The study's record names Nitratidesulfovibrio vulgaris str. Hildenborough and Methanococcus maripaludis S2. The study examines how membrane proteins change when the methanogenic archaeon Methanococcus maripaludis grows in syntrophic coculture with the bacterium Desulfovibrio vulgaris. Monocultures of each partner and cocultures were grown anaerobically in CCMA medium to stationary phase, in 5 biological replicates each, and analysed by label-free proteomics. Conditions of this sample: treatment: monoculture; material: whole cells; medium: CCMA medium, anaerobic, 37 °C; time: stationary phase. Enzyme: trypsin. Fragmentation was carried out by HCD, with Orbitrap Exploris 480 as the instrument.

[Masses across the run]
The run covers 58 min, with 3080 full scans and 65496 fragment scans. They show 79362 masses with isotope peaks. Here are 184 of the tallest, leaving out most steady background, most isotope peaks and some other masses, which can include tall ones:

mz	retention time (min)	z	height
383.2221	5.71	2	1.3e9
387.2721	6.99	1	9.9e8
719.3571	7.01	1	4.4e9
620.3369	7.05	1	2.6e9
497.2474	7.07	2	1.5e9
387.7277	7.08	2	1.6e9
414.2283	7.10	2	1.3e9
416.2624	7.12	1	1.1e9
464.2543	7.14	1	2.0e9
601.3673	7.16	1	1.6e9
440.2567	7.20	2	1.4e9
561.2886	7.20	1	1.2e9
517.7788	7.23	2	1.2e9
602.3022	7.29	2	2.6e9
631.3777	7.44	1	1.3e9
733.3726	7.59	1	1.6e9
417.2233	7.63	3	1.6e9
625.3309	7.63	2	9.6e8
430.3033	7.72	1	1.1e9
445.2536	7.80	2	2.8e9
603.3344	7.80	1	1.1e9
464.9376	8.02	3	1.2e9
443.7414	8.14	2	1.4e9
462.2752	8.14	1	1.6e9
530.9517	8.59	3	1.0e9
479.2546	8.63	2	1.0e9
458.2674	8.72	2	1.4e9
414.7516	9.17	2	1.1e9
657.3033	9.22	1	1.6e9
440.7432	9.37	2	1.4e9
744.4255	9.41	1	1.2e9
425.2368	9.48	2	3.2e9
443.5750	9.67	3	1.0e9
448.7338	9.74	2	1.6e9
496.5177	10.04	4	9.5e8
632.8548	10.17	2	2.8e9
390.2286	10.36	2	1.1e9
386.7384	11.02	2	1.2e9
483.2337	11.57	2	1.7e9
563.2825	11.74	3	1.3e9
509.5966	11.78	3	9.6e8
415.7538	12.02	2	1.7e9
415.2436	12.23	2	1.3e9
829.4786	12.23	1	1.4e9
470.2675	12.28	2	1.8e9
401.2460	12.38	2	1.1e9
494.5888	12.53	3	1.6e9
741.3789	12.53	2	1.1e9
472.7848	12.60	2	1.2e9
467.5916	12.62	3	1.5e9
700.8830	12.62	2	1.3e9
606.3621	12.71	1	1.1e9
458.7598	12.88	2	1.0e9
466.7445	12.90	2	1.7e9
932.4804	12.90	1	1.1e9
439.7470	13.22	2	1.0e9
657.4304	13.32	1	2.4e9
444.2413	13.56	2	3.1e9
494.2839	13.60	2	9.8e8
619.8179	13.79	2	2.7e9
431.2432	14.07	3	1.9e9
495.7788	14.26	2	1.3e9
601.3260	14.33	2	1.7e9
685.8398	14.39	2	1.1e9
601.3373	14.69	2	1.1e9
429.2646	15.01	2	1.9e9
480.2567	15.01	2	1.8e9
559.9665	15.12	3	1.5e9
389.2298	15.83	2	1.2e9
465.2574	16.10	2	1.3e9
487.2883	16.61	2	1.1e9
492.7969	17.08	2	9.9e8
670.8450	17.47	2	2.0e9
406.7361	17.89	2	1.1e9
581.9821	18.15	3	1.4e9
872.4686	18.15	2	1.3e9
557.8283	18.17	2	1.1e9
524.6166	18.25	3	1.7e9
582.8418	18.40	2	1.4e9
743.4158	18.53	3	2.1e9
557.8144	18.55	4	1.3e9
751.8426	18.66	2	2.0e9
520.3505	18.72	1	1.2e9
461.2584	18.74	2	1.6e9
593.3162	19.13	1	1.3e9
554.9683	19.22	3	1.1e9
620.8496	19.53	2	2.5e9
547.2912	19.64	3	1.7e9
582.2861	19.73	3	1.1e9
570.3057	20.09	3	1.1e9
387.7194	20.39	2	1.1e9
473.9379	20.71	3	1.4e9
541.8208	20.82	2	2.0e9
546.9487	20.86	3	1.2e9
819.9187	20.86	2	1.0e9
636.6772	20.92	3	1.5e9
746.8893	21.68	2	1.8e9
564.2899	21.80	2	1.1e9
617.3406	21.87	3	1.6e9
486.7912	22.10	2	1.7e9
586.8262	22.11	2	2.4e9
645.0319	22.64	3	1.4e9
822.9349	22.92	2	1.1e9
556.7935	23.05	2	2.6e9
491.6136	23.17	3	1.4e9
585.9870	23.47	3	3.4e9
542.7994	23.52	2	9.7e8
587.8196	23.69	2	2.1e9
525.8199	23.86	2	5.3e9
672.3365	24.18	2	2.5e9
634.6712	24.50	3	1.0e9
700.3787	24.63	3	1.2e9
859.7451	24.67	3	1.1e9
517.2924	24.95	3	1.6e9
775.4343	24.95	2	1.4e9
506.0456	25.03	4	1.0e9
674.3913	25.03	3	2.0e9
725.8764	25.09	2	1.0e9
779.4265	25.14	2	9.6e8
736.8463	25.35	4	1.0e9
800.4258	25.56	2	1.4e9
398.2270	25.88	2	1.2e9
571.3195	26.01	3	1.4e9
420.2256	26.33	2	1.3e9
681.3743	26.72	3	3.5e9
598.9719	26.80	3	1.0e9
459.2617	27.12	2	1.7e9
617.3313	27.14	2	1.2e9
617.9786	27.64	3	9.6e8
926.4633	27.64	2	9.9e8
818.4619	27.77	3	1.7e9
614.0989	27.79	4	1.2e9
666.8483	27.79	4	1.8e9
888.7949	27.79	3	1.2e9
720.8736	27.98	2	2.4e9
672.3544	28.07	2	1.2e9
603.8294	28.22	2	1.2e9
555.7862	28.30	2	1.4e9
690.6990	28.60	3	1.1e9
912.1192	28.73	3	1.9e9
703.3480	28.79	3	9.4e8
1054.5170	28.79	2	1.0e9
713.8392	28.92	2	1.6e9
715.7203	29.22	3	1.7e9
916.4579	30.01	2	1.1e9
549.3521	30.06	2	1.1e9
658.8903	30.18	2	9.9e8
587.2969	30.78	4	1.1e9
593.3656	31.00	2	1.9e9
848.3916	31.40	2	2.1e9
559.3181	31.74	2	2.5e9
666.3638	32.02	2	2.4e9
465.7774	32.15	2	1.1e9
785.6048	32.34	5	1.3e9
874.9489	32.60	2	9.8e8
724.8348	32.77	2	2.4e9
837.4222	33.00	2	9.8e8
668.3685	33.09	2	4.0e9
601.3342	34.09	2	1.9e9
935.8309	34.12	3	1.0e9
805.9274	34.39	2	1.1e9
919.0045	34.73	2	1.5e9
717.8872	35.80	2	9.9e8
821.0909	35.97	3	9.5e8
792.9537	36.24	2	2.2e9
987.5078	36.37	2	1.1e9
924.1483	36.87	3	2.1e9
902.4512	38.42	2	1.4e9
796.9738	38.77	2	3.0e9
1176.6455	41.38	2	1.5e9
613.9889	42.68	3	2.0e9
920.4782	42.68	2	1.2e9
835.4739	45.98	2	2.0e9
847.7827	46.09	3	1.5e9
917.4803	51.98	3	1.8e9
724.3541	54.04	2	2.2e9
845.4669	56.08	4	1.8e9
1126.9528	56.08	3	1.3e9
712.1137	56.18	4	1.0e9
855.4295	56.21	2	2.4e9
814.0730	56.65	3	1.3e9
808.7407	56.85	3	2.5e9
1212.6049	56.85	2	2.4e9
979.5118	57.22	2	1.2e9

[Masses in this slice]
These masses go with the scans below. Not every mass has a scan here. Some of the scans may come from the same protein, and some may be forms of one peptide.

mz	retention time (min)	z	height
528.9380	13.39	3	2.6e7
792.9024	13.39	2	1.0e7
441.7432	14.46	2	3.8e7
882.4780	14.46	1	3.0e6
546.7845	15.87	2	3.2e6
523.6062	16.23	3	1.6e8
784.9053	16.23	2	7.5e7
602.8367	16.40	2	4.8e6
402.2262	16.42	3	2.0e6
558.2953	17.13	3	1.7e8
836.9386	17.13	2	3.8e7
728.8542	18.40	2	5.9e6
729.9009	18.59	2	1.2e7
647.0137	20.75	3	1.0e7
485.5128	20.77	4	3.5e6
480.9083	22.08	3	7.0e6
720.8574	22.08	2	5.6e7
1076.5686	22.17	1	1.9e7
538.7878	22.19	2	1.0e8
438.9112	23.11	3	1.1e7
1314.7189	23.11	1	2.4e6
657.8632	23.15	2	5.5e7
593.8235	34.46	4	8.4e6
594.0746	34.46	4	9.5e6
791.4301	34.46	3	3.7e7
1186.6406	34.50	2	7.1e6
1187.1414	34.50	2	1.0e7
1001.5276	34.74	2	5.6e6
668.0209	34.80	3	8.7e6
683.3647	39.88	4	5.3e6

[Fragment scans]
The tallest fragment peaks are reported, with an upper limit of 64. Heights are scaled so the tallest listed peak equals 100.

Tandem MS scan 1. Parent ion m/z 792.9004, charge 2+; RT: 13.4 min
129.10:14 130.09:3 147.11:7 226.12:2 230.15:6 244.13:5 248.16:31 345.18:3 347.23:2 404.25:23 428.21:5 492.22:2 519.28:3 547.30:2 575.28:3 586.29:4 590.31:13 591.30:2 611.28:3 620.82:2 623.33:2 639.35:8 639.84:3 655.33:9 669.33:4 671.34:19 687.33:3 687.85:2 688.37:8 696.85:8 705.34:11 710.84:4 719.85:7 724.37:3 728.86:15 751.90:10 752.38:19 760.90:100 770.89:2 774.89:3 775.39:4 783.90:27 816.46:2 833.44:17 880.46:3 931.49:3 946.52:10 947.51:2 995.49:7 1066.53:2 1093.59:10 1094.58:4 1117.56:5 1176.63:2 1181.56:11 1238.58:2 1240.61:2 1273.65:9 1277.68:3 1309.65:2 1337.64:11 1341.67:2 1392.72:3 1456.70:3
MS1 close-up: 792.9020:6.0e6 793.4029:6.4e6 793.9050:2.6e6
Likeliest peptide: KDTM[+15.9949]FIKDADGVTK - almost certain
Protein: Phosphoenolpyruvate synthase (ppsA, Q6LY97)
Fragment matches:
129.10	y_1-18
130.09	y_1-17
147.11	y_1
226.12	b_2-18
230.15	y_2-18
244.13	b_2
248.16	y_2
345.18	b_3
347.23	y_3
404.25	y_4
428.21	b_4-64
492.22	b_4
519.28	y_5
547.30	y_10^2+
590.31	y_6
611.28	b_11-17^2+
620.82	y_11^2+
669.33	b_12^2+
671.34	y_12^2+
687.33	y_7-18
688.37	b_6-64
696.85	y_13-64^2+
705.34	y_7
710.84	b_13-18^2+
719.85	b_13^2+
728.86	y_13^2+
760.90	precursor-64^2+
783.90	precursor-18^2+
816.46	b_7-64
833.44	y_8
880.46	b_7
931.49	b_8-64
946.52	y_9
995.49	b_8
1066.53	b_9
1093.59	y_10
1176.63	y_11-64
1181.56	b_10
1238.58	b_11
1273.65	b_12-64
1277.68	y_12-64
1309.65	a_12
1337.64	b_12
1341.67	y_12
1456.70	y_13

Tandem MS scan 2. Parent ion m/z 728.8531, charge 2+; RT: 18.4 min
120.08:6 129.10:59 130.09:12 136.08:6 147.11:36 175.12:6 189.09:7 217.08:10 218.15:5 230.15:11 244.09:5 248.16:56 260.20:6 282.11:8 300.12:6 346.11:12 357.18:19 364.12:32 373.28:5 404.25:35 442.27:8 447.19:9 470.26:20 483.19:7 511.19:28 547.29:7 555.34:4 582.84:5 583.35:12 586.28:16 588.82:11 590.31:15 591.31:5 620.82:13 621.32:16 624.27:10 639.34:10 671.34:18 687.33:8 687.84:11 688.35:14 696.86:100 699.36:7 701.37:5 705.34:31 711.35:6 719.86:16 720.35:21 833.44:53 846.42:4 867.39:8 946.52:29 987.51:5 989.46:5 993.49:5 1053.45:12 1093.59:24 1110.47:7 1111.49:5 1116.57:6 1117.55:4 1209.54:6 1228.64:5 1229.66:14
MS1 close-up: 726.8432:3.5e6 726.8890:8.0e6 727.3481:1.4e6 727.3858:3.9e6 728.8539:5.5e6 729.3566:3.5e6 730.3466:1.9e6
Relative to scan 1, the neutral mass is about 128.09 Da lighter. The peaks in common include that scan's y_6, y_7, y_8, y_9, y_10, y_10^2+, y_11^2+ and y_12^2+. Moved by the same mass: that scan's b_3 to 217.08 (b_2 here), b_4 to 364.12 (b_3 here), b_8 to 867.39 (b_7 here), b_10 to 1053.45 (b_9 here), b_11 to 1110.47 (b_10 here).
Likeliest peptide: DTM[+15.9949]FIKDADGVTK - almost certain
Protein: Phosphoenolpyruvate synthase (ppsA, Q6LY97)
Fragment matches:
120.08	imm. F
129.10	y_1-18
130.09	y_1-17
147.11	y_1
189.09	a_2
217.08	b_2
230.15	y_2-18
244.09	ADG internal
248.16	y_2
300.12	b_3-64
346.11	b_3-18
364.12	b_3
404.25	y_4
447.19	b_4-64
483.19	a_4
511.19	b_4
547.29	y_10^2+
588.82	y_11-64^2+
590.31	y_6
620.82	y_11^2+
621.32	y_11^2+ 13C
624.27	b_5
639.34	y_12-64^2+
671.34	y_12^2+
687.33	y_7-18
696.86	precursor-64^2+
705.34	y_7
719.86	precursor-18^2+
720.35	precursor-18^2+ 13C
833.44	y_8
867.39	b_7
946.52	y_9
989.46	b_9-64
1053.45	b_9
1093.59	y_10
1110.47	b_10
1209.54	b_11

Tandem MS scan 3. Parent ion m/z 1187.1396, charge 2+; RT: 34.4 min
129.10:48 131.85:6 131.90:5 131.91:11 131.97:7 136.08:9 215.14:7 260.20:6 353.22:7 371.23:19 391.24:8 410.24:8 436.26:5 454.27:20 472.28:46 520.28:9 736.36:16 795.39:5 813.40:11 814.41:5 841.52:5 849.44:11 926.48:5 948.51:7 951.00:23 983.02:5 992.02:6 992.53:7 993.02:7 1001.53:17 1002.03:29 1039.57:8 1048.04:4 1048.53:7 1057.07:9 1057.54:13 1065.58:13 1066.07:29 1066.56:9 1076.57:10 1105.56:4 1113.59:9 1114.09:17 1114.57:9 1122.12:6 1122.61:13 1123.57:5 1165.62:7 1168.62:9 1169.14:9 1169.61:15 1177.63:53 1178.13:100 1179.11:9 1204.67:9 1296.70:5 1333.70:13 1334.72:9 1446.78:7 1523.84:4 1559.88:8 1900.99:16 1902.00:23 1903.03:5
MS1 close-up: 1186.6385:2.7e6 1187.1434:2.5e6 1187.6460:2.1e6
Likeliest peptide: EIKTPEDLIEKQVLSEEMIK isolated at M+1 - almost certain
Protein: Phosphoenolpyruvate synthase (ppsA, Q6LY97)
Fragment matches:
129.10	y_1-18
215.14	a_2
260.20	y_2
353.22	b_3-18
371.23	b_3
391.24	y_3
454.27	b_4-18
472.28	b_4
520.28	y_4
736.36	y_6
795.39	b_7-18
813.40	b_7
849.44	y_7
926.48	b_8
948.51	y_8
951.00	y_16^2+
983.02	b_17-17^2+
992.53	y_17-18^2+
993.02	y_17-17^2+
1001.53	y_17^2+
1002.03	y_17^2+ 13C
1039.57	b_9
1048.04	b_18-18^2+
1048.53	b_18-17^2+
1057.07	y_18-17^2+
1065.58	y_18^2+
1076.57	y_9
1113.59	b_19^2+
1114.09	b_19^2+ 13C
1122.12	y_19^2+
1122.61	y_19^2+ 13C
1168.62	b_10
1177.63	precursor-18^2+
1178.13	precursor-17^2+
1204.67	y_10
1296.70	b_11
1333.70	y_11
1446.78	y_12
1523.84	b_13
1559.88	y_13
1900.99	y_16
1902.00	y_16 13C

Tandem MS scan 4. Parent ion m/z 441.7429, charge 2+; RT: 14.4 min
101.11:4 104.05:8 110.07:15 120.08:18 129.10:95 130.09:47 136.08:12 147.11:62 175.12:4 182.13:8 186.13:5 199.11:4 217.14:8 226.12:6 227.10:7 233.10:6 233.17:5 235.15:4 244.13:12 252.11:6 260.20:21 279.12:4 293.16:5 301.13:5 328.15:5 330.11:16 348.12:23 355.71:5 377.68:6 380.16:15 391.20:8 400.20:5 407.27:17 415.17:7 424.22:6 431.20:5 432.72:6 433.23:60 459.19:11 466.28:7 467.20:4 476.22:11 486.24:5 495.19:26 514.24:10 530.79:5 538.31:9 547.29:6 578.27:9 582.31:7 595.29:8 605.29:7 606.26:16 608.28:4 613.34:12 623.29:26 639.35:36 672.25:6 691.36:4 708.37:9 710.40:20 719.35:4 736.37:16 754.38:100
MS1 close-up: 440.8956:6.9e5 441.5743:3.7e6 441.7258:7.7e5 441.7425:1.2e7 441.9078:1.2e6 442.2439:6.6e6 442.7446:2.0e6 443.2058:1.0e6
Against scan 1, the neutral mass is about 702.31 Da lighter. Shared peaks include scan 1's b_2 and y_1. Moved by the same mass: that scan's y_12 to 639.35 (y_5 here), y_13 to 754.38 (y_6 here).
Likeliest peptide: KDTMFIK - almost certain
Protein: Phosphoenolpyruvate synthase (ppsA, Q6LY97)
Fragment matches:
101.11	a_1
104.05	imm. M
120.08	imm. F
129.10	y_1-18
130.09	y_1-17
147.11	y_1
226.12	b_2-18
227.10	b_2-17
233.10	TM internal
244.13	b_2
260.20	y_2
279.12	MF internal
328.15	b_3-17
330.11	DTM-18 internal
348.12	DTM internal
380.16	TMF internal
407.27	y_3
433.23	precursor-17^2+
459.19	b_4-17
476.22	b_4
495.19	DTMF internal
538.31	y_4
595.29	a_5
606.26	b_5-17
623.29	b_5
639.35	y_5
708.37	a_6
719.35	b_6-17
736.37	b_6
754.38	y_6

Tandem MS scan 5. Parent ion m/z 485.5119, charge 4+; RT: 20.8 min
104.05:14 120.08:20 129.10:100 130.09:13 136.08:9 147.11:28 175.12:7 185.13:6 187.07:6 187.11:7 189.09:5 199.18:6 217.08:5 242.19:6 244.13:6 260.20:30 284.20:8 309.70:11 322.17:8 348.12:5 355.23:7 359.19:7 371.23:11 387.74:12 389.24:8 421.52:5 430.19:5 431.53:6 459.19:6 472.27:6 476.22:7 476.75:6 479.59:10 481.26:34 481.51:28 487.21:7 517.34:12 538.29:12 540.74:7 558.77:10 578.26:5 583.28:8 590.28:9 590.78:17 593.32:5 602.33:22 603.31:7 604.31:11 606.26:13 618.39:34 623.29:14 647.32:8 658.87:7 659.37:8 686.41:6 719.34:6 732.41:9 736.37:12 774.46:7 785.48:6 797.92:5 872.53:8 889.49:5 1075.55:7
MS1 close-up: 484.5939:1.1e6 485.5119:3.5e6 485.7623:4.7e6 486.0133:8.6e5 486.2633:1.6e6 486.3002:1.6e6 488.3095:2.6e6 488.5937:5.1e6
Compared with scan 4, this peptide measures about 1056.55 Da heavier. Shared peaks include scan 4's b_2, b_4, b_5, b_6, y_1 and y_2.
Likeliest peptide: KDTMFIKDADGVTKEIK - almost certain
Protein: Phosphoenolpyruvate synthase (ppsA, Q6LY97)
Fragment matches:
104.05	imm. M
120.08	imm. F
129.10	y_1-18
130.09	y_1-17
147.11	y_1
187.07	DA internal
189.09	DT-28 internal
217.08	DT internal
242.19	y_2-18
244.13	b_2
260.20	y_2
309.70	y_5^2+
348.12	DTM internal
359.19	y_10^3+
371.23	y_3-18
387.74	y_7^2+
389.24	y_3
459.19	b_4-17
476.22	b_4
481.26	precursor-17^4+
481.51	precursor-17^4+ 13C
517.34	y_4
538.29	y_10^2+
583.28	b_10^2+
593.32	y_11-18^2+
602.33	y_11^2+
604.31	y_16^3+
606.26	b_5-17
618.39	y_5
623.29	b_5
658.87	y_12^2+
659.37	y_12^2+ 13C
719.34	b_6-17
732.41	y_13^2+
736.37	b_6
797.92	y_14^2+
889.49	y_8
1075.55	y_10

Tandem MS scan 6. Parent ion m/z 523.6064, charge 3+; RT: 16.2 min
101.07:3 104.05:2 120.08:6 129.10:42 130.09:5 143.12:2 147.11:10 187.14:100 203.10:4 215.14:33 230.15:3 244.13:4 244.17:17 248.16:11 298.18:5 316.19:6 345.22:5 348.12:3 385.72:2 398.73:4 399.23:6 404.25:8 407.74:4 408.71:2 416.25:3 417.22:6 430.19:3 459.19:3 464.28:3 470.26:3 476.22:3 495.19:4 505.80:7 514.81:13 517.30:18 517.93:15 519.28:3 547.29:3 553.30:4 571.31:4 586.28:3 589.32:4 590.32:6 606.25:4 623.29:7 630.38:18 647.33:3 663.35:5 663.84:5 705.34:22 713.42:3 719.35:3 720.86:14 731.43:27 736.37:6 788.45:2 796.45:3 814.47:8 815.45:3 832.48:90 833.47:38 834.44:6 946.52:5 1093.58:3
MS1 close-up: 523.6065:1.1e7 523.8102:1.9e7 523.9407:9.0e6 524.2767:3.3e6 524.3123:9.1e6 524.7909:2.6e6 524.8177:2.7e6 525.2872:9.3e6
Relative to scan 1, this peptide measures about 15.99 Da lighter. The peaks in common include scan 1's y_2, y_4, y_5, y_6, y_7, y_9, y_10 and y_10^2+. Moved by the same mass, divided by the ion's charge: scan 1's b_4 to 476.22, y_12^2+ to 663.35, y_13^2+ to 720.86.
Likeliest peptide: KDTMFIKDADGVTK - almost certain
Protein: Phosphoenolpyruvate synthase (ppsA, Q6LY97)
Fragment matches:
104.05	imm. M
120.08	imm. F
129.10	y_1-18
130.09	y_1-17
147.11	y_1
230.15	y_2-18
244.13	b_2
248.16	y_2
348.12	DTM internal
404.25	y_4
408.71	y_8-17^2+
417.22	y_8^2+
430.19	KDAD internal
459.19	b_4-17
476.22	b_4
495.19	DTMF internal
517.93	precursor-17^3+
519.28	y_5
547.29	y_10^2+
590.32	y_6
623.29	b_5
663.35	y_12^2+
663.84	y_12^2+ 13C
705.34	y_7
719.35	b_6-17
720.86	y_13^2+
736.37	b_6
946.52	y_9
1093.58	y_10
Another precursor seems to contribute: TLTTITATPK (2+, m/z 523.81): b_2 215.14, y_2 244.17, b_3 316.19, y_3 345.22, y_4 416.25, y_5 517.30, y_6 630.38, y_7 731.43, y_8 832.48

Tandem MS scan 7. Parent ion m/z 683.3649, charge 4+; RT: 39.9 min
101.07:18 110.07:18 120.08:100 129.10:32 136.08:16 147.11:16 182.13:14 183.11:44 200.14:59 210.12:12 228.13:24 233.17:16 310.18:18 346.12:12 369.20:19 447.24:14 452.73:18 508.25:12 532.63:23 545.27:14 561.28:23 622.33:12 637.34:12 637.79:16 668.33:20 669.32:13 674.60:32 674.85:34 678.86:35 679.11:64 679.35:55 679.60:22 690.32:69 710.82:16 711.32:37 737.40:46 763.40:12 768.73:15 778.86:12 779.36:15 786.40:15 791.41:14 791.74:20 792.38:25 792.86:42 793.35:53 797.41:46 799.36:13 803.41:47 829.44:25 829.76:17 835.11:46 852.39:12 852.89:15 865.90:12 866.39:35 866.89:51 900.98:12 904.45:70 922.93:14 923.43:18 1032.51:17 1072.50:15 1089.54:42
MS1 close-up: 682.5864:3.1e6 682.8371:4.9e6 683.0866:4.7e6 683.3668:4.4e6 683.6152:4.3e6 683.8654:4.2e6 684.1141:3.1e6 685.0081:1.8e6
Likeliest peptide: QVLSEEMIKKLENVGQTIENHYK - almost certain
Protein: Phosphoenolpyruvate synthase (ppsA, Q6LY97)
Fragment matches:
101.07	a_1
110.07	imm. H
129.10	y_1-18
136.08	imm. Y
147.11	y_1
200.14	a_2
210.12	b_2-18
228.13	b_2
310.18	y_2
346.12	SEE internal
447.24	y_3
452.73	y_7^2+
508.25	y_8-17^2+
545.27	y_9^2+
561.28	y_4
668.33	b_6-18
669.32	b_6-17
678.86	precursor-18^4+
679.11	precursor-17^4+
679.35	precursor-17^4+ 13C
690.32	y_5
763.40	b_13-17^2+
797.41	y_20^3+
799.36	b_7-18
803.41	y_6
835.11	y_21^3+
900.98	y_15^2+
904.45	y_7
1032.51	y_8
1072.50	y_9-17
1089.54	y_9

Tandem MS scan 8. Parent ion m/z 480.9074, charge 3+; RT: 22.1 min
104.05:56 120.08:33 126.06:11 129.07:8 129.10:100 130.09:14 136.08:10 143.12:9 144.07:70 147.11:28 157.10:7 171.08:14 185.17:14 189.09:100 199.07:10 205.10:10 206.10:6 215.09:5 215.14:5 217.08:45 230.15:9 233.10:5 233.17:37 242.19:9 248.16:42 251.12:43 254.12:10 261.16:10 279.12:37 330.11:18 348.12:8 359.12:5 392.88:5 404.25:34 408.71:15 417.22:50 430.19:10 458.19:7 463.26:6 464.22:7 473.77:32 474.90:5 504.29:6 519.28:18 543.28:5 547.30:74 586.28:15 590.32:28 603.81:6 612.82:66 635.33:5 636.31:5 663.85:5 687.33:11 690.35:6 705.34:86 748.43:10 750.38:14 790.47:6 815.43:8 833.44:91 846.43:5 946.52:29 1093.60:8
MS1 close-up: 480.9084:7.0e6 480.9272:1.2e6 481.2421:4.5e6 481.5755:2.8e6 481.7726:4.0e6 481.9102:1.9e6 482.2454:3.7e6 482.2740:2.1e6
Compared with scan 2, the neutral mass is about 15.99 Da lighter. Recurring here: that scan's y_2, y_4, y_6, y_7, y_8, y_9, y_10 and y_10^2+. Moved by the same mass, divided by the ion's charge: that scan's b_3 to 348.12, y_11^2+ to 612.82.
Likeliest peptide: DTMFIKDADGVTK - almost certain
Protein: Phosphoenolpyruvate synthase (ppsA, Q6LY97)
Fragment matches:
104.05	imm. M
120.08	imm. F
129.10	y_1-18
130.09	y_1-17
147.11	y_1
157.10	GV internal
189.09	a_2
199.07	b_2-18
205.10	TM-28 internal
215.09	TM-18 internal
217.08	b_2
230.15	y_2-18
233.10	TM internal
233.17	FI-28 internal
242.19	IK internal
248.16	y_2
251.12	MF-28 internal
261.16	FI internal
279.12	MF internal
330.11	b_3-18
348.12	b_3
359.12	DADG internal
404.25	y_4
408.71	y_8-17^2+
417.22	y_8^2+
430.19	KDAD internal
473.77	y_9^2+
474.90	precursor-18^3+
504.29	FIKD internal
519.28	y_5
547.30	y_10^2+
590.32	y_6
603.81	y_11-18^2+
612.82	y_11^2+
687.33	y_7-18
705.34	y_7
815.43	y_8-18
833.44	y_8
946.52	y_9
1093.60	y_10

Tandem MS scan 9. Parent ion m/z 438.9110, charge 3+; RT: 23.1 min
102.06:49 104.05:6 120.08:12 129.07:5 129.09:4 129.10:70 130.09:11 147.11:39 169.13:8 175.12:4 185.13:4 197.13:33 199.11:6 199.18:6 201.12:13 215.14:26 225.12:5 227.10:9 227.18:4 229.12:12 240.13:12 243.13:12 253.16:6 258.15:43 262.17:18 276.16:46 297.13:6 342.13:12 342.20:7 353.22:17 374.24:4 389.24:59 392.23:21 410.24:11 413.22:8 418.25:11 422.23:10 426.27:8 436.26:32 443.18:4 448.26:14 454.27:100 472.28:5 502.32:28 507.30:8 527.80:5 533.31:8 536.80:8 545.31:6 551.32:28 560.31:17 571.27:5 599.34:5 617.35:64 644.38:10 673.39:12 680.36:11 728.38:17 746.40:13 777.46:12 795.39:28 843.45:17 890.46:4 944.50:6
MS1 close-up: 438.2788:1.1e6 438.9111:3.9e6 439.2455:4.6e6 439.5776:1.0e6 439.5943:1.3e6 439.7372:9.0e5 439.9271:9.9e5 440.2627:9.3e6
Likeliest peptide: EIKTPEDLIEK - almost certain
Protein: Phosphoenolpyruvate synthase (ppsA, Q6LY97)
Fragment matches:
102.06	a_1
129.10	y_1-18
130.09	y_1-17
147.11	y_1
199.11	TP internal
199.18	LI-28 internal
201.12	DL-28 internal
215.14	a_2
225.12	b_2-18
227.10	PE internal
227.18	LI internal
229.12	DL internal
243.13	b_2
258.15	y_2-18
276.16	y_2
342.13	PED internal
342.20	DLI internal
353.22	b_3-18
389.24	y_3
413.22	y_7-18^2+
422.23	y_7^2+
443.18	TPED internal
454.27	b_4-18
472.28	b_4
502.32	y_4
527.80	y_9-18^2+
536.80	y_9^2+
551.32	b_5-18
599.34	y_5-18
617.35	y_5
680.36	b_6-18
728.38	y_6-18
746.40	y_6
795.39	b_7-18
843.45	y_7
944.50	y_8

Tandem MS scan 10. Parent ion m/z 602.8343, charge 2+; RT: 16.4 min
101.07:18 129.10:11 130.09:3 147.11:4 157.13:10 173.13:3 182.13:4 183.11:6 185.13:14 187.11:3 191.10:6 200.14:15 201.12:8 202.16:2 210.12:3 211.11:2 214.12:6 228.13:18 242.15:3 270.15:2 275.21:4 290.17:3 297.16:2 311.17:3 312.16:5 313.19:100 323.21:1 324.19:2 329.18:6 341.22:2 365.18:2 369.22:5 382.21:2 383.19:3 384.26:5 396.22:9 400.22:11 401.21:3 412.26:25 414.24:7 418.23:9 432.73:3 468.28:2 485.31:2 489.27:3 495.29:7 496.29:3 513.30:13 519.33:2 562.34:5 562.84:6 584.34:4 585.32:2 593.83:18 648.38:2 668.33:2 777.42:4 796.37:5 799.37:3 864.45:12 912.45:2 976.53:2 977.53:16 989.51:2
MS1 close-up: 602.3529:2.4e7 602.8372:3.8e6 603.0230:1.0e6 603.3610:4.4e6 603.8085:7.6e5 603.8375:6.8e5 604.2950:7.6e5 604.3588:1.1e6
Likeliest peptide: QVLSEEMIKK - almost certain
Protein: Phosphoenolpyruvate synthase (ppsA, Q6LY97)
Fragment matches:
101.07	a_1
129.10	y_1-18
130.09	y_1-17
147.11	y_1
200.14	a_2
210.12	b_2-18
211.11	b_2-17
228.13	b_2
275.21	y_2
323.21	b_3-18
324.19	b_3-17
341.22	b_3
432.73	y_7^2+
489.27	y_8^2+
519.33	y_4
593.83	precursor-18^2+
648.38	y_5
668.33	b_6-18
777.42	y_6
799.37	b_7-18
864.45	y_7
912.45	b_8-18
977.53	y_8

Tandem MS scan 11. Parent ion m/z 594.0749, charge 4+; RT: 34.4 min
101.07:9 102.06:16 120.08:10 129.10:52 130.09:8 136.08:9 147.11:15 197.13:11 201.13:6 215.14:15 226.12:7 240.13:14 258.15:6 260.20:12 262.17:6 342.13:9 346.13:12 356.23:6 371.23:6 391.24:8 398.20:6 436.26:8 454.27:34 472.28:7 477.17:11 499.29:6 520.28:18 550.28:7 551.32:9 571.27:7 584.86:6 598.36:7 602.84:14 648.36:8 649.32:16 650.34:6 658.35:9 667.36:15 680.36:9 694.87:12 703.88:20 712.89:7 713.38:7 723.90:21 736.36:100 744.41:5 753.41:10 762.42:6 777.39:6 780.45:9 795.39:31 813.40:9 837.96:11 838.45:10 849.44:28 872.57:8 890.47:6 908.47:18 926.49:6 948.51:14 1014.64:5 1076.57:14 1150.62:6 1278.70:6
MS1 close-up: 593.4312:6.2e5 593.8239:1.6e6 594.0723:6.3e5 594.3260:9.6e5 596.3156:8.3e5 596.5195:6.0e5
Likeliest peptide: EIKTPEDLIEKQVLSEEMIK isolated at M+1 - highly likely
Protein: Phosphoenolpyruvate synthase (ppsA, Q6LY97)
Fragment matches:
101.07	imm. Q
102.06	a_1
129.10	y_1-18
130.09	y_1-17
147.11	y_1
201.13	LS internal
215.14	a_2
240.13	EK-18 internal
258.15	EK internal
260.20	y_2
342.13	PED internal
346.13	SEE internal
356.23	KQV internal
371.23	b_3
391.24	y_3
398.20	b_7-18^2+
454.27	b_4-18
472.28	b_4
477.17	SEEM internal
499.29	IEKQ internal
520.28	y_4
551.32	b_5-18
602.84	y_10^2+
649.32	y_5
658.35	y_11-18^2+
667.36	y_11^2+
680.36	b_6-18
703.88	b_12-18^2+
712.89	b_12^2+
713.38	b_12^2+ 13C
723.90	y_12^2+
736.36	y_6
753.41	b_13-18^2+
762.42	b_13^2+
780.45	y_13^2+
795.39	b_7-18
813.40	b_7
837.96	y_14^2+
849.44	y_7
908.47	b_8-18
926.49	b_8
948.51	y_8
1076.57	y_9
1278.70	b_11-18

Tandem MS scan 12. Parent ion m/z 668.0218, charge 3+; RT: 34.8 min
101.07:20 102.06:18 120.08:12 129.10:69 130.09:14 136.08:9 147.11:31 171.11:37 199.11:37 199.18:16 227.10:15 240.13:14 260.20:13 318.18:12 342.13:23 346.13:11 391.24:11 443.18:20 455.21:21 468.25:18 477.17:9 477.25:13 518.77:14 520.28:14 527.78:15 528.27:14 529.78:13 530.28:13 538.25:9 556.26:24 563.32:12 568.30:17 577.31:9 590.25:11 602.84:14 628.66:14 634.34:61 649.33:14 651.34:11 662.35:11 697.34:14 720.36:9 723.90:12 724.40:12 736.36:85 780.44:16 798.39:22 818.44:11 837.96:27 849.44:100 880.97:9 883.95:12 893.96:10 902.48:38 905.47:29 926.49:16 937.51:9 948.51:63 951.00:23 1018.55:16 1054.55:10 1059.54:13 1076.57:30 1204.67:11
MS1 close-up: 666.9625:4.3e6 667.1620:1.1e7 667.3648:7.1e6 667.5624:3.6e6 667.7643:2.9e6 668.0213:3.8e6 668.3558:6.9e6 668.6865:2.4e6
Likeliest peptide: TPEDLIEKQVLSEEMIK - almost certain
Protein: Phosphoenolpyruvate synthase (ppsA, Q6LY97)
Fragment matches:
101.07	imm. Q
102.06	imm. E
129.10	y_1-18
130.09	y_1-17
147.11	y_1
171.11	a_2
199.11	b_2
227.10	PE internal
260.20	y_2
342.13	PED internal
346.13	SEE internal
391.24	y_3
443.18	b_4
455.21	PEDL internal
477.17	SEEM internal
518.77	b_9-18^2+
520.28	y_4
527.78	b_9^2+
528.27	a_5
529.78	y_9-18^2+
530.28	y_9-17^2+
538.25	b_5-18
556.26	b_5
568.30	b_10-18^2+
577.31	b_10^2+
602.84	y_10^2+
634.34	y_16^3+
649.33	y_5
651.34	b_6-18
662.35	precursor-17^3+
697.34	PEDLIE internal
723.90	y_12^2+
724.40	y_12^2+ 13C
736.36	y_6
780.44	y_13^2+
798.39	b_7
837.96	y_14^2+
849.44	y_7
893.96	y_15-17^2+
902.48	y_15^2+
926.49	b_8
948.51	y_8
951.00	y_16^2+
1054.55	b_9
1059.54	y_9-17
1076.57	y_9
1204.67	y_10

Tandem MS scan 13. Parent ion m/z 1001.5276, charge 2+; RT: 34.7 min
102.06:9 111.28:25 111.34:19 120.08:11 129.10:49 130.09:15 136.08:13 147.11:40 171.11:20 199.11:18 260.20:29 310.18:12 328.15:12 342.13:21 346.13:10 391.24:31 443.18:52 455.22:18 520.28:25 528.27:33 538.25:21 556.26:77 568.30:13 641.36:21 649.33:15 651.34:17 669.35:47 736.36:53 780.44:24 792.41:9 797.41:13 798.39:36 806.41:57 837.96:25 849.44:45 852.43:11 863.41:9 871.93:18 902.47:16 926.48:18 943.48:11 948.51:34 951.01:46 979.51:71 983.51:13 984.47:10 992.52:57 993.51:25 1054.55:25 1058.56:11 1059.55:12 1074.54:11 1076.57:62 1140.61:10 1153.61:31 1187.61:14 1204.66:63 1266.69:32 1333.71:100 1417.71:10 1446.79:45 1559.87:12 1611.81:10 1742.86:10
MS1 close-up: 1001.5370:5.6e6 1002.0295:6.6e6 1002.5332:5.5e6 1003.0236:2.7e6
Same neutral mass as scan 12, at another charge and at about the same time. The peaks in common include scan 12's y_7, y_8, y_9, y_10, y_13^2+, y_14^2+, y_15^2+ and y_16^2+.
Likeliest peptide: TPEDLIEKQVLSEEMIK - almost certain
Protein: Phosphoenolpyruvate synthase (ppsA, Q6LY97)
Fragment matches:
102.06	imm. E
129.10	y_1-18
130.09	y_1-17
147.11	y_1
171.11	a_2
199.11	b_2
260.20	y_2
328.15	b_3
342.13	PED internal
346.13	SEE internal
391.24	y_3
443.18	b_4
455.22	PEDL internal
520.28	y_4
528.27	a_5
538.25	b_5-18
556.26	b_5
568.30	b_10-18^2+
641.36	a_6
649.33	y_5
651.34	b_6-18
669.35	b_6
736.36	y_6
780.44	y_13^2+
797.41	b_14-18^2+
798.39	b_7
806.41	b_14^2+
837.96	y_14^2+
849.44	y_7
863.41	b_15-17^2+
871.93	b_15^2+
902.47	y_15^2+
926.48	b_8
948.51	y_8
951.01	y_16^2+
992.52	precursor-18^2+
1054.55	b_9
1058.56	y_9-18
1059.55	y_9-17
1076.57	y_9
1153.61	b_10
1204.66	y_10
1266.69	b_11
1333.71	y_11
1446.79	y_12
1559.87	y_13
1611.81	b_14
1742.86	b_15

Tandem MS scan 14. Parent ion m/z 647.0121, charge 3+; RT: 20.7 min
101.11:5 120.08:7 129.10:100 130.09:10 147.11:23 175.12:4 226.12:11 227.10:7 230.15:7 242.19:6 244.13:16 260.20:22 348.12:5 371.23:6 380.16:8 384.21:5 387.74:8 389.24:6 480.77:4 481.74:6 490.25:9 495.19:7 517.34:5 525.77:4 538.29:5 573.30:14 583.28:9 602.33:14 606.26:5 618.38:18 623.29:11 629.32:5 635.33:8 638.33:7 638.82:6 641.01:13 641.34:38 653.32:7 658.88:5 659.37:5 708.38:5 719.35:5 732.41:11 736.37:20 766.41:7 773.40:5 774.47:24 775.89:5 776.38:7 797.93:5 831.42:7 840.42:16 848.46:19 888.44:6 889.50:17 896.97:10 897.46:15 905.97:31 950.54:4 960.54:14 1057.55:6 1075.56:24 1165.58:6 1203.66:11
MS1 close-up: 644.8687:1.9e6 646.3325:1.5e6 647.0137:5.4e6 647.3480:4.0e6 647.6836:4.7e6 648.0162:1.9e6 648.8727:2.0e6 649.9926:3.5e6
Same neutral mass as scan 5, at another charge and at about the same time. The peaks in common include that scan's y_7^2+, y_8, y_10, y_10^2+, y_11^2+, y_12^2+, y_13^2+ and y_14^2+.
Likeliest peptide: KDTMFIKDADGVTKEIK - almost certain
Protein: Phosphoenolpyruvate synthase (ppsA, Q6LY97)
Fragment matches:
101.11	a_1
120.08	imm. F
129.10	y_1-18
130.09	y_1-17
147.11	y_1
226.12	b_2-18
227.10	b_2-17
230.15	TK internal
242.19	y_2-18
244.13	b_2
260.20	y_2
348.12	DTM internal
371.23	y_3-18
380.16	TMF internal
387.74	y_7^2+
389.24	y_3
480.77	y_9^2+
481.74	b_8-17^2+
490.25	b_8^2+
495.19	DTMF internal
517.34	y_4
525.77	b_9^2+
538.29	y_10^2+
583.28	b_10^2+
602.33	y_11^2+
606.26	b_5-17
618.38	y_5
623.29	b_5
641.01	precursor-18^3+
641.34	precursor-17^3+
658.88	y_12^2+
708.38	a_6
719.35	b_6-17
732.41	y_13^2+
736.37	b_6
774.47	y_7
775.89	b_14^2+
797.93	y_14^2+
831.42	b_15-18^2+
840.42	b_15^2+
848.46	y_15^2+
888.44	b_16-17^2+
889.50	y_8
896.97	b_16^2+
897.46	y_16-17^2+
905.97	y_16^2+
960.54	y_9
1057.55	y_10-18
1075.56	y_10
1203.66	y_11

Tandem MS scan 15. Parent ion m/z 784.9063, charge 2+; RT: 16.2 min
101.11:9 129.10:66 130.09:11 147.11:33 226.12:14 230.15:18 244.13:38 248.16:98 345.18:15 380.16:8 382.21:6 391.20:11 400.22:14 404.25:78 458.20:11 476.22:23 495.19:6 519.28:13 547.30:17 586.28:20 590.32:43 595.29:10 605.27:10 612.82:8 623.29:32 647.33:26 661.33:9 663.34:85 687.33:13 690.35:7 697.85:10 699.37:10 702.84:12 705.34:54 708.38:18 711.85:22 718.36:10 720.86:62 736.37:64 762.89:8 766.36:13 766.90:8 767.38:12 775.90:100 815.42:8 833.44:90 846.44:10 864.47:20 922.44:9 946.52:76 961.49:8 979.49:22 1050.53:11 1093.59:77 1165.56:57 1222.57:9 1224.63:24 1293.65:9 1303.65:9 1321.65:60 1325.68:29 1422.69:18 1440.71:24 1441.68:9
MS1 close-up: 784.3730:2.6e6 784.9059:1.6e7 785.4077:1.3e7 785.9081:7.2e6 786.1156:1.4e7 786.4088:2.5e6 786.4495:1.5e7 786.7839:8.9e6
Same neutral mass as scan 6, in a different charge state and at about the same time. The peaks in common include scan 6's y_5, y_6, y_7, y_9, y_10, y_10^2+, y_12^2+ and y_13^2+.
Likeliest peptide: KDTMFIKDADGVTK - almost certain
Protein: Phosphoenolpyruvate synthase (ppsA, Q6LY97)
Fragment matches:
101.11	a_1
129.10	y_1-18
130.09	y_1-17
147.11	y_1
226.12	b_2-18
230.15	y_2-18
244.13	b_2
248.16	y_2
345.18	b_3
380.16	TMF internal
404.25	y_4
476.22	b_4
495.19	DTMF internal
519.28	y_5
547.30	y_10^2+
590.32	y_6
595.29	a_5
605.27	b_5-18
612.82	y_11^2+
623.29	b_5
661.33	b_12^2+
663.34	y_12^2+
687.33	y_7-18
702.84	b_13-18^2+
705.34	y_7
708.38	a_6
711.85	b_13^2+
718.36	b_6-18
720.86	y_13^2+
736.37	b_6
775.90	precursor-18^2+
815.42	y_8-18
833.44	y_8
864.47	b_7
946.52	y_9
961.49	b_8-18
979.49	b_8
1050.53	b_9
1093.59	y_10
1165.56	b_10
1222.57	b_11
1224.63	y_11
1293.65	a_12
1303.65	b_12-18
1321.65	b_12
1325.68	y_12
1422.69	b_13
1440.71	y_13

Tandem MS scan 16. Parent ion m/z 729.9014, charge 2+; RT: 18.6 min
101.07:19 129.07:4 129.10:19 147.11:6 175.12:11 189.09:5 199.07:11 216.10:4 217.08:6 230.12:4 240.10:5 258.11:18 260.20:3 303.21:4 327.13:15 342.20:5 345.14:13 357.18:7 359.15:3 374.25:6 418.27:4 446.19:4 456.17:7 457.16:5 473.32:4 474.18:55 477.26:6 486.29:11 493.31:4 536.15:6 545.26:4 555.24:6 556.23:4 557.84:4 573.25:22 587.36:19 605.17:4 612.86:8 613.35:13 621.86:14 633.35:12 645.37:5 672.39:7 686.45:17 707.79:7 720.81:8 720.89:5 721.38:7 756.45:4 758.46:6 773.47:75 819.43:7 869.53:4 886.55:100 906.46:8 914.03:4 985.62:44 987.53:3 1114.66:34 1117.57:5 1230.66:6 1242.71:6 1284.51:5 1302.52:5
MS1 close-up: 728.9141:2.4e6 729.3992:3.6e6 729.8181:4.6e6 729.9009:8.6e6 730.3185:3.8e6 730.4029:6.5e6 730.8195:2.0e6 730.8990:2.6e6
Likeliest peptide: DTQEVLSVNVARK - almost certain
Protein: Phosphoenolpyruvate synthase (ppsA, Q6LY97)
Fragment matches:
101.07	imm. Q
129.10	y_1-18
147.11	y_1
189.09	a_2
199.07	b_2-18
217.08	b_2
230.12	TQ internal
240.10	QE-18 internal
258.11	QE internal
303.21	y_2
327.13	b_3-18
342.20	EVL internal
345.14	b_3
357.18	QEV internal
359.15	TQE internal
374.25	y_3
446.19	a_4
456.17	b_4-18
457.16	b_4-17
473.32	y_4
474.18	b_4
493.31	y_9^2+
545.26	a_5
555.24	b_5-18
556.23	b_5-17
557.84	y_10^2+
573.25	b_5
587.36	y_5
612.86	y_11-18^2+
613.35	y_11-17^2+
621.86	y_11^2+
672.39	y_12^2+
720.89	precursor-18^2+
721.38	precursor-17^2+
773.47	y_7
886.55	y_8
985.62	y_9
1114.66	y_10
1242.71	y_11

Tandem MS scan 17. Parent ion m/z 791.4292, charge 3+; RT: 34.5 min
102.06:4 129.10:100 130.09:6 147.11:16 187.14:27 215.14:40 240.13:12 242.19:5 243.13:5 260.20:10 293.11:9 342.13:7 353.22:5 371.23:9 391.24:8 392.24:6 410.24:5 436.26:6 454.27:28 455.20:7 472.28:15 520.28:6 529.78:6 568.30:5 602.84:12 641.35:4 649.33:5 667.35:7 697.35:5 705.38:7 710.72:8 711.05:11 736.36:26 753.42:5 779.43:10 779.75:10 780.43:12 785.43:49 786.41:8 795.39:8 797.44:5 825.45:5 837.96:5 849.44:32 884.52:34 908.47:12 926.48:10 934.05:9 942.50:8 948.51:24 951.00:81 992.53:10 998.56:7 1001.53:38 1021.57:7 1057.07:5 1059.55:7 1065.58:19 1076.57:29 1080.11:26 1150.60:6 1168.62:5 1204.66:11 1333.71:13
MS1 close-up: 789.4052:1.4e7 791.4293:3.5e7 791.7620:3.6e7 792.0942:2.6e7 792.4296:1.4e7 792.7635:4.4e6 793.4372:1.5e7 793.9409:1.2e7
Relative to scan 12, the neutral mass is about 370.22 Da heavier. The peaks in common include scan 12's y_7, y_8, y_9, y_10, y_10^2+, y_13^2+, y_14^2+ and y_16^2+. Moved by the same mass: scan 12's b_5 to 926.48 (b_8 here), b_7 to 1168.62 (b_10 here).
Likeliest peptide: EIKTPEDLIEKQVLSEEMIK - almost certain
Protein: Phosphoenolpyruvate synthase (ppsA, Q6LY97)
Fragment matches:
102.06	a_1
129.10	y_1-18
130.09	y_1-17
147.11	y_1
215.14	a_2
242.19	y_2-18
243.13	b_2
260.20	y_2
342.13	PED internal
353.22	b_3-18
371.23	b_3
391.24	y_3
454.27	b_4-18
472.28	b_4
520.28	y_4
529.78	y_9-18^2+
568.30	PEDLI internal
602.84	y_10^2+
649.33	y_5
667.35	y_11^2+
697.35	PEDLIE internal
710.72	y_18^3+
711.05	y_18^3+ 13C
736.36	y_6
753.42	b_13-18^2+
780.43	y_13^2+
785.43	precursor-18^3+
795.39	b_7-18
837.96	y_14^2+
849.44	y_7
908.47	b_8-18
926.48	b_8
942.50	y_16-17^2+
948.51	y_8
951.00	y_16^2+
992.53	y_17-18^2+
1001.53	y_17^2+
1021.57	b_9-18
1057.07	y_18-17^2+
1059.55	y_9-17
1065.58	y_18^2+
1076.57	y_9
1150.60	b_10-18
1168.62	b_10
1204.66	y_10
1333.71	y_11

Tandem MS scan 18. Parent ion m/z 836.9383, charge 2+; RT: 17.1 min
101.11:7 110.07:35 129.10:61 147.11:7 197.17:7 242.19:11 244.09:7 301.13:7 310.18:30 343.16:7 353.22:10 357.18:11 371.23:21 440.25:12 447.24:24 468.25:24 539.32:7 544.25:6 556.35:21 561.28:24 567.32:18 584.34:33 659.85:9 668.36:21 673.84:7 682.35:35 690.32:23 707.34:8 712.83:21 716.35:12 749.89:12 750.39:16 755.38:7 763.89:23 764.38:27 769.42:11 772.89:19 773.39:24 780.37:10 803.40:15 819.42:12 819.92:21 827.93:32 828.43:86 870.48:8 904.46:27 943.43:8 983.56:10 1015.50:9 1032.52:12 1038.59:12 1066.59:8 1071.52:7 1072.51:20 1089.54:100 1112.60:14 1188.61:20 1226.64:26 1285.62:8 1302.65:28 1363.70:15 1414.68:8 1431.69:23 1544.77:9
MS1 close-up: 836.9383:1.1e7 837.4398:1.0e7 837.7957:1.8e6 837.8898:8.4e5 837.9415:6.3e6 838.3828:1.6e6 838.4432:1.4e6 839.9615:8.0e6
Relative to scan 7, this peptide measures about 1057.57 Da lighter. Shared peaks include scan 7's y_2, y_3, y_4, y_5, y_6, y_7, y_8 and y_9.
Likeliest peptide: KLENVGQTIENHYK - almost certain
Protein: Phosphoenolpyruvate synthase (ppsA, Q6LY97)
Fragment matches:
101.11	a_1
110.07	imm. H
129.10	y_1-18
147.11	y_1
242.19	b_2
244.09	EN internal
301.13	HY internal
310.18	y_2
343.16	ENV internal
353.22	b_3-18
357.18	LEN internal
371.23	b_3
447.24	y_3
468.25	b_4-17
544.25	y_4-17
556.35	a_5
561.28	y_4
567.32	b_5-17
584.34	b_5
673.84	b_12-17^2+
682.35	b_12^2+
690.32	y_5
707.34	y_12-18^2+
716.35	y_12^2+
755.38	b_13-17^2+
763.89	b_13^2+
764.38	y_13-17^2+
769.42	b_7
772.89	y_13^2+
773.39	y_13^2+ 13C
803.40	y_6
827.93	precursor-18^2+
828.43	precursor-17^2+
870.48	b_8
904.46	y_7
983.56	b_9
1032.52	y_8
1071.52	y_9-18
1072.51	y_9-17
1089.54	y_9
1112.60	b_10
1188.61	y_10
1226.64	b_11
1285.62	y_11-17
1302.65	y_11
1363.70	b_12
1431.69	y_12
1544.77	y_13

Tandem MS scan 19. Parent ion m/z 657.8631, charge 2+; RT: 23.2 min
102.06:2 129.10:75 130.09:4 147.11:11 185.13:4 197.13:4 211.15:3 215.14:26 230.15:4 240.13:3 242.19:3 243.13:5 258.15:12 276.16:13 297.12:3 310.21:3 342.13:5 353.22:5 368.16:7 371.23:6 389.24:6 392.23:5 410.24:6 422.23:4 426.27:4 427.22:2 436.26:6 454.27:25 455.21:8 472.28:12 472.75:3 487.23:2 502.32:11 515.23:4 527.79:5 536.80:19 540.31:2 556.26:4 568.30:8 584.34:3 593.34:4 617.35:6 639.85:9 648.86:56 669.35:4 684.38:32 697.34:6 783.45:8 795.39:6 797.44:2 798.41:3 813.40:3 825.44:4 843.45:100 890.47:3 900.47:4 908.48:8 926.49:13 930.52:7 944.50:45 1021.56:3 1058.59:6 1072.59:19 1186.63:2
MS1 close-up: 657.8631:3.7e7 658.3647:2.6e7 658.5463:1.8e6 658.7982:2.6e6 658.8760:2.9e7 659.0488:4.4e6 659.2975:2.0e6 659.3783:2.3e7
The same neutral mass as scan 9, in a different charge state and at about the same time. Recurring here: scan 9's y_2, y_3, y_4, y_5, y_7, y_7^2+, y_8 and y_9^2+.
Likeliest peptide: EIKTPEDLIEK - almost certain
Protein: Phosphoenolpyruvate synthase (ppsA, Q6LY97)
Fragment matches:
102.06	a_1
129.10	y_1-18
130.09	y_1-17
147.11	y_1
215.14	a_2
230.15	KT internal
242.19	IK internal
243.13	b_2
258.15	y_2-18
276.16	y_2
342.13	PED internal
353.22	b_3-18
371.23	b_3
389.24	y_3
422.23	y_7^2+
454.27	b_4-18
472.28	b_4
472.75	y_8^2+
502.32	y_4
527.79	y_9-18^2+
536.80	y_9^2+
568.30	PEDLI internal
584.34	y_10-18^2+
593.34	y_10^2+
617.35	y_5
648.86	precursor-18^2+
697.34	PEDLIE internal
795.39	b_7-18
813.40	b_7
825.44	y_7-18
843.45	y_7
908.48	b_8-18
926.49	b_8
944.50	y_8
1021.56	b_9-18
1072.59	y_9

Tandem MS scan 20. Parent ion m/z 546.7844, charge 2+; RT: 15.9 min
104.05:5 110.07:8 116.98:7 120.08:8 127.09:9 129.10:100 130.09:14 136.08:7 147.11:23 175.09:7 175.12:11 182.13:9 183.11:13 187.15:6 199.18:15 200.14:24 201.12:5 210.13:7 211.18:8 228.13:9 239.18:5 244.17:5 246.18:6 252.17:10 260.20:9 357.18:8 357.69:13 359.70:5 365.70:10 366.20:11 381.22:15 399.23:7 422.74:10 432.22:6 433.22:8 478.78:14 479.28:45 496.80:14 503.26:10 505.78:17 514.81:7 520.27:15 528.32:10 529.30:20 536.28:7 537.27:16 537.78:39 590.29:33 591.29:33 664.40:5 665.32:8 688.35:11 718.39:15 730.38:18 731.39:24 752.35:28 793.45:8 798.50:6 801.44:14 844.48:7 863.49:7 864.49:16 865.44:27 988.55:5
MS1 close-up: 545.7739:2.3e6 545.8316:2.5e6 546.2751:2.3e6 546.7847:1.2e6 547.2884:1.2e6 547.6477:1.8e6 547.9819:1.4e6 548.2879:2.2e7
Against scan 10, this peptide measures about 112.10 Da lighter. Shared peaks include that scan's b_2 and y_1. Shifted by that mass, divided by the ion's charge: that scan's y_5 to 536.28 (y_4 here), y_6 to 665.32 (y_5 here), y_7 to 752.35 (y_6 here), y_8 to 865.44 (y_7 here), y_8^2+ to 433.22 (y_7^2+ here).
Likeliest peptide: QVLSEEM[+15.9949]IK - almost certain
Protein: Phosphoenolpyruvate synthase (ppsA, Q6LY97)
Fragment matches:
104.05	imm. M
129.10	y_1-18
130.09	y_1-17
147.11	y_1
200.14	a_2
210.13	b_2-18
228.13	b_2
260.20	y_2
433.22	y_7^2+
536.28	y_4
537.78	precursor-18^2+
665.32	y_5
688.35	y_6-64
752.35	y_6
801.44	y_7-64
865.44	y_7

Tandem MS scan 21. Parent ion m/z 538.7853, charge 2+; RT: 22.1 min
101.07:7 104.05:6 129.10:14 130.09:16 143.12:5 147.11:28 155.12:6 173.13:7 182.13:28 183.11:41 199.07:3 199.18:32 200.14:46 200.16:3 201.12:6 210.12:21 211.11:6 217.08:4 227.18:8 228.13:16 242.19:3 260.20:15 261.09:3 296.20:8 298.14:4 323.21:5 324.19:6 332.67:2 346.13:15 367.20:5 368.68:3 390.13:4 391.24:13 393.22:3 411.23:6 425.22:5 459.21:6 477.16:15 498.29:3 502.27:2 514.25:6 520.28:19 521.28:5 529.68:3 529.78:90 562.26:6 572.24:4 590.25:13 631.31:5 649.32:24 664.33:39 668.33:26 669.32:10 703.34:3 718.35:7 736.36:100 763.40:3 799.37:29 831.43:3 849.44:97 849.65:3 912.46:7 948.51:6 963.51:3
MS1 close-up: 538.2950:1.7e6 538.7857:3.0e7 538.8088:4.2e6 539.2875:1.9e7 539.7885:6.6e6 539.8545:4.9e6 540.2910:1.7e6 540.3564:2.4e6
Against scan 20, this peptide measures about 16.00 Da lighter. The peaks in common include scan 20's b_2, y_1 and y_2. Moved by the same mass, divided by the ion's charge: scan 20's y_4 to 520.28, y_5 to 649.32, y_6 to 736.36, y_7 to 849.44, y_7^2+ to 425.22.
Likeliest peptide: QVLSEEMIK - highly likely
Protein: Phosphoenolpyruvate synthase (ppsA, Q6LY97)
Fragment matches:
101.07	a_1
104.05	imm. M
129.10	y_1-18
130.09	y_1-17
147.11	y_1
173.13	LS-28 internal
183.11	LS-18 internal
199.07	SE-18 internal
200.14	a_2
201.12	LS internal
210.12	b_2-18
211.11	b_2-17
217.08	SE internal
228.13	b_2
242.19	y_2-18
260.20	y_2
261.09	EM internal
323.21	b_3-18
324.19	b_3-17
346.13	SEE internal
368.68	y_6^2+
390.13	EEM internal
391.24	y_3
411.23	b_4-17
425.22	y_7^2+
459.21	LSEE internal
477.16	SEEM internal
502.27	y_4-18
520.28	y_4
529.78	precursor-18^2+
631.31	y_5-18
649.32	y_5
668.33	b_6-18
718.35	y_6-18
736.36	y_6
799.37	b_7-18
831.43	y_7-18
849.44	y_7
912.46	b_8-18
948.51	y_8

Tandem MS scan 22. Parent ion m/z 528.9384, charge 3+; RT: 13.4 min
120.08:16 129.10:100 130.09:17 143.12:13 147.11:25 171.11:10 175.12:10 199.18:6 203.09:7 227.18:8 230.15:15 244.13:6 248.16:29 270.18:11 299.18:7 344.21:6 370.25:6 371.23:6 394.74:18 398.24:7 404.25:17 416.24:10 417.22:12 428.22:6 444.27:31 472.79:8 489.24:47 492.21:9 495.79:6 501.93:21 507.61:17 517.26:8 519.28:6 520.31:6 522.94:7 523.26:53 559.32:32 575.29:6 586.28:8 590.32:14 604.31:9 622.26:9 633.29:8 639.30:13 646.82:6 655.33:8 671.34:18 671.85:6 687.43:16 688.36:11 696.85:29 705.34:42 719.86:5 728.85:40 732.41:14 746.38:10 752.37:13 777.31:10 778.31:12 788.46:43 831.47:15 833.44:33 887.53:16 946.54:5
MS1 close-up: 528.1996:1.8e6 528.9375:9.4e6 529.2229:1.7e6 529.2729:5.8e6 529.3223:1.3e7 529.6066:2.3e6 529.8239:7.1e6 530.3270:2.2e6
The same neutral mass as scan 1, at another charge and at about the same time. Recurring here: scan 1's y_2, y_4, y_5, y_6, y_7, y_8, y_12^2+ and y_13^2+.
Likeliest peptide: KDTM[+15.9949]FIKDADGVTK - almost certain
Protein: Phosphoenolpyruvate synthase (ppsA, Q6LY97)
Fragment matches:
120.08	imm. F
129.10	y_1-18
130.09	y_1-17
147.11	y_1
230.15	y_2-18
244.13	b_2
248.16	y_2
404.25	y_4
417.22	y_8^2+
489.24	b_8-18^2+
492.21	b_4
507.61	precursor-64^3+
519.28	y_5
522.94	precursor-18^3+
523.26	precursor-17^3+
575.29	b_5-64
590.32	y_6
622.26	b_5-17
671.34	y_12^2+
696.85	y_13-64^2+
705.34	y_7
728.85	y_13^2+
752.37	b_6
833.44	y_8
Another precursor seems to contribute: GIVTKGDIVR (2+, m/z 529.32): b_2 171.11, y_1 175.12, b_3 270.18, y_5 559.32, y_7 788.46, y_8 887.53

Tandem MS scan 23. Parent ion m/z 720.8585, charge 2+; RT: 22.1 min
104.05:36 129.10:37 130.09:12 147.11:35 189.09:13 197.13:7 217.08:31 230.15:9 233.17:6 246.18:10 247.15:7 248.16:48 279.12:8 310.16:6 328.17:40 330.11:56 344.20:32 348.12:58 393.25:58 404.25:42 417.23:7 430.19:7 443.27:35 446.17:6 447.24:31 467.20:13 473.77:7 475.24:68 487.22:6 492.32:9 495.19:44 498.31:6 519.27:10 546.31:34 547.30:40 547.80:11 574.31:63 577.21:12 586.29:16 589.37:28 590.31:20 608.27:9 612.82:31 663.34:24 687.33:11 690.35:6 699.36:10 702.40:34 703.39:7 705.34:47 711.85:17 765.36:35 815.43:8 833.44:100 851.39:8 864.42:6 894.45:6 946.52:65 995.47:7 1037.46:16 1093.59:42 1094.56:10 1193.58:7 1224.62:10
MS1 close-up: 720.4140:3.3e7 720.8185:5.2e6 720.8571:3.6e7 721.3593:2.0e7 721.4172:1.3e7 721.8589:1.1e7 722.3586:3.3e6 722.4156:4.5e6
Same neutral mass as scan 8, at another charge and at about the same time. The peaks in common include that scan's y_7, y_8, y_8^2+, y_9, y_9^2+, y_10, y_10^2+ and y_11^2+.
Likeliest peptide: DTMFIKDADGVTK - almost certain
Protein: Phosphoenolpyruvate synthase (ppsA, Q6LY97)
Fragment matches:
104.05	imm. M
129.10	y_1-18
130.09	y_1-17
147.11	y_1
189.09	a_2
217.08	b_2
230.15	y_2-18
248.16	y_2
279.12	MF internal
330.11	b_3-18
348.12	b_3
404.25	y_4
417.23	y_8^2+
430.19	KDAD internal
467.20	a_4
473.77	y_9^2+
495.19	b_4
519.27	y_5
547.30	y_10^2+
590.31	y_6
608.27	b_5
612.82	y_11^2+
663.34	y_12^2+
687.33	y_7-18
705.34	y_7
711.85	precursor-18^2+
815.43	y_8-18
833.44	y_8
851.39	b_7
946.52	y_9
1037.46	b_9
1093.59	y_10
1224.62	y_11

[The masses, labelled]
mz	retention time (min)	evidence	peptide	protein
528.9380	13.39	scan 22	KDTM[+15.9949]FIKDADGVTK	ppsA
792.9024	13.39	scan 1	KDTM[+15.9949]FIKDADGVTK	ppsA
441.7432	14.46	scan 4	KDTMFIK	ppsA
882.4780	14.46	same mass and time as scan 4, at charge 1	KDTMFIK	ppsA
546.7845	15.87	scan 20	QVLSEEM[+15.9949]IK	ppsA
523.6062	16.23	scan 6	KDTMFIKDADGVTK	ppsA
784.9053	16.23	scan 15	KDTMFIKDADGVTK	ppsA
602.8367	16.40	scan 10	QVLSEEMIKK	ppsA
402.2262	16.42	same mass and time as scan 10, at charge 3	QVLSEEMIKK	ppsA
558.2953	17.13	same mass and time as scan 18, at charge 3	KLENVGQTIENHYK	ppsA
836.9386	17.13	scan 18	KLENVGQTIENHYK	ppsA
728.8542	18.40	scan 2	DTM[+15.9949]FIKDADGVTK	ppsA
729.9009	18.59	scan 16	DTQEVLSVNVARK	ppsA
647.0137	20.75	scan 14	KDTMFIKDADGVTKEIK	ppsA
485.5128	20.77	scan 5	KDTMFIKDADGVTKEIK	ppsA
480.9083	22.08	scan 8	DTMFIKDADGVTK	ppsA
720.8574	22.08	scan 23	DTMFIKDADGVTK	ppsA
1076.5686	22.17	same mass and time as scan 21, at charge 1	QVLSEEMIK	ppsA
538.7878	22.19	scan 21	QVLSEEMIK	ppsA
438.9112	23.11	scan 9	EIKTPEDLIEK	ppsA
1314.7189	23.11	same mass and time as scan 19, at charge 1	EIKTPEDLIEK	ppsA
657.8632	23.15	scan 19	EIKTPEDLIEK	ppsA
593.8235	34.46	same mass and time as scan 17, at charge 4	EIKTPEDLIEKQVLSEEMIK	ppsA
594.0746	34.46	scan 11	EIKTPEDLIEKQVLSEEMIK isolated at M+1	ppsA
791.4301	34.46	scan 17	EIKTPEDLIEKQVLSEEMIK	ppsA
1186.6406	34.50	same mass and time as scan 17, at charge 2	EIKTPEDLIEKQVLSEEMIK	ppsA
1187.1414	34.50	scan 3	EIKTPEDLIEKQVLSEEMIK isolated at M+1	ppsA
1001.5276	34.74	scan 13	TPEDLIEKQVLSEEMIK	ppsA
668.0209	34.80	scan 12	TPEDLIEKQVLSEEMIK	ppsA
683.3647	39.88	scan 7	QVLSEEMIKKLENVGQTIENHYK	ppsA

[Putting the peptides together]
- Scans 1, 2, 3, 4, 5, 6, 7, 8, 9, 10, 11, 12, 13, 14, 15, 16, 17, 18, 19, 20, 21, 22 and 23: 12 peptides of Phosphoenolpyruvate synthase (ppsA, Q6LY97). These scans cover residues 236-295 of its 758 residues.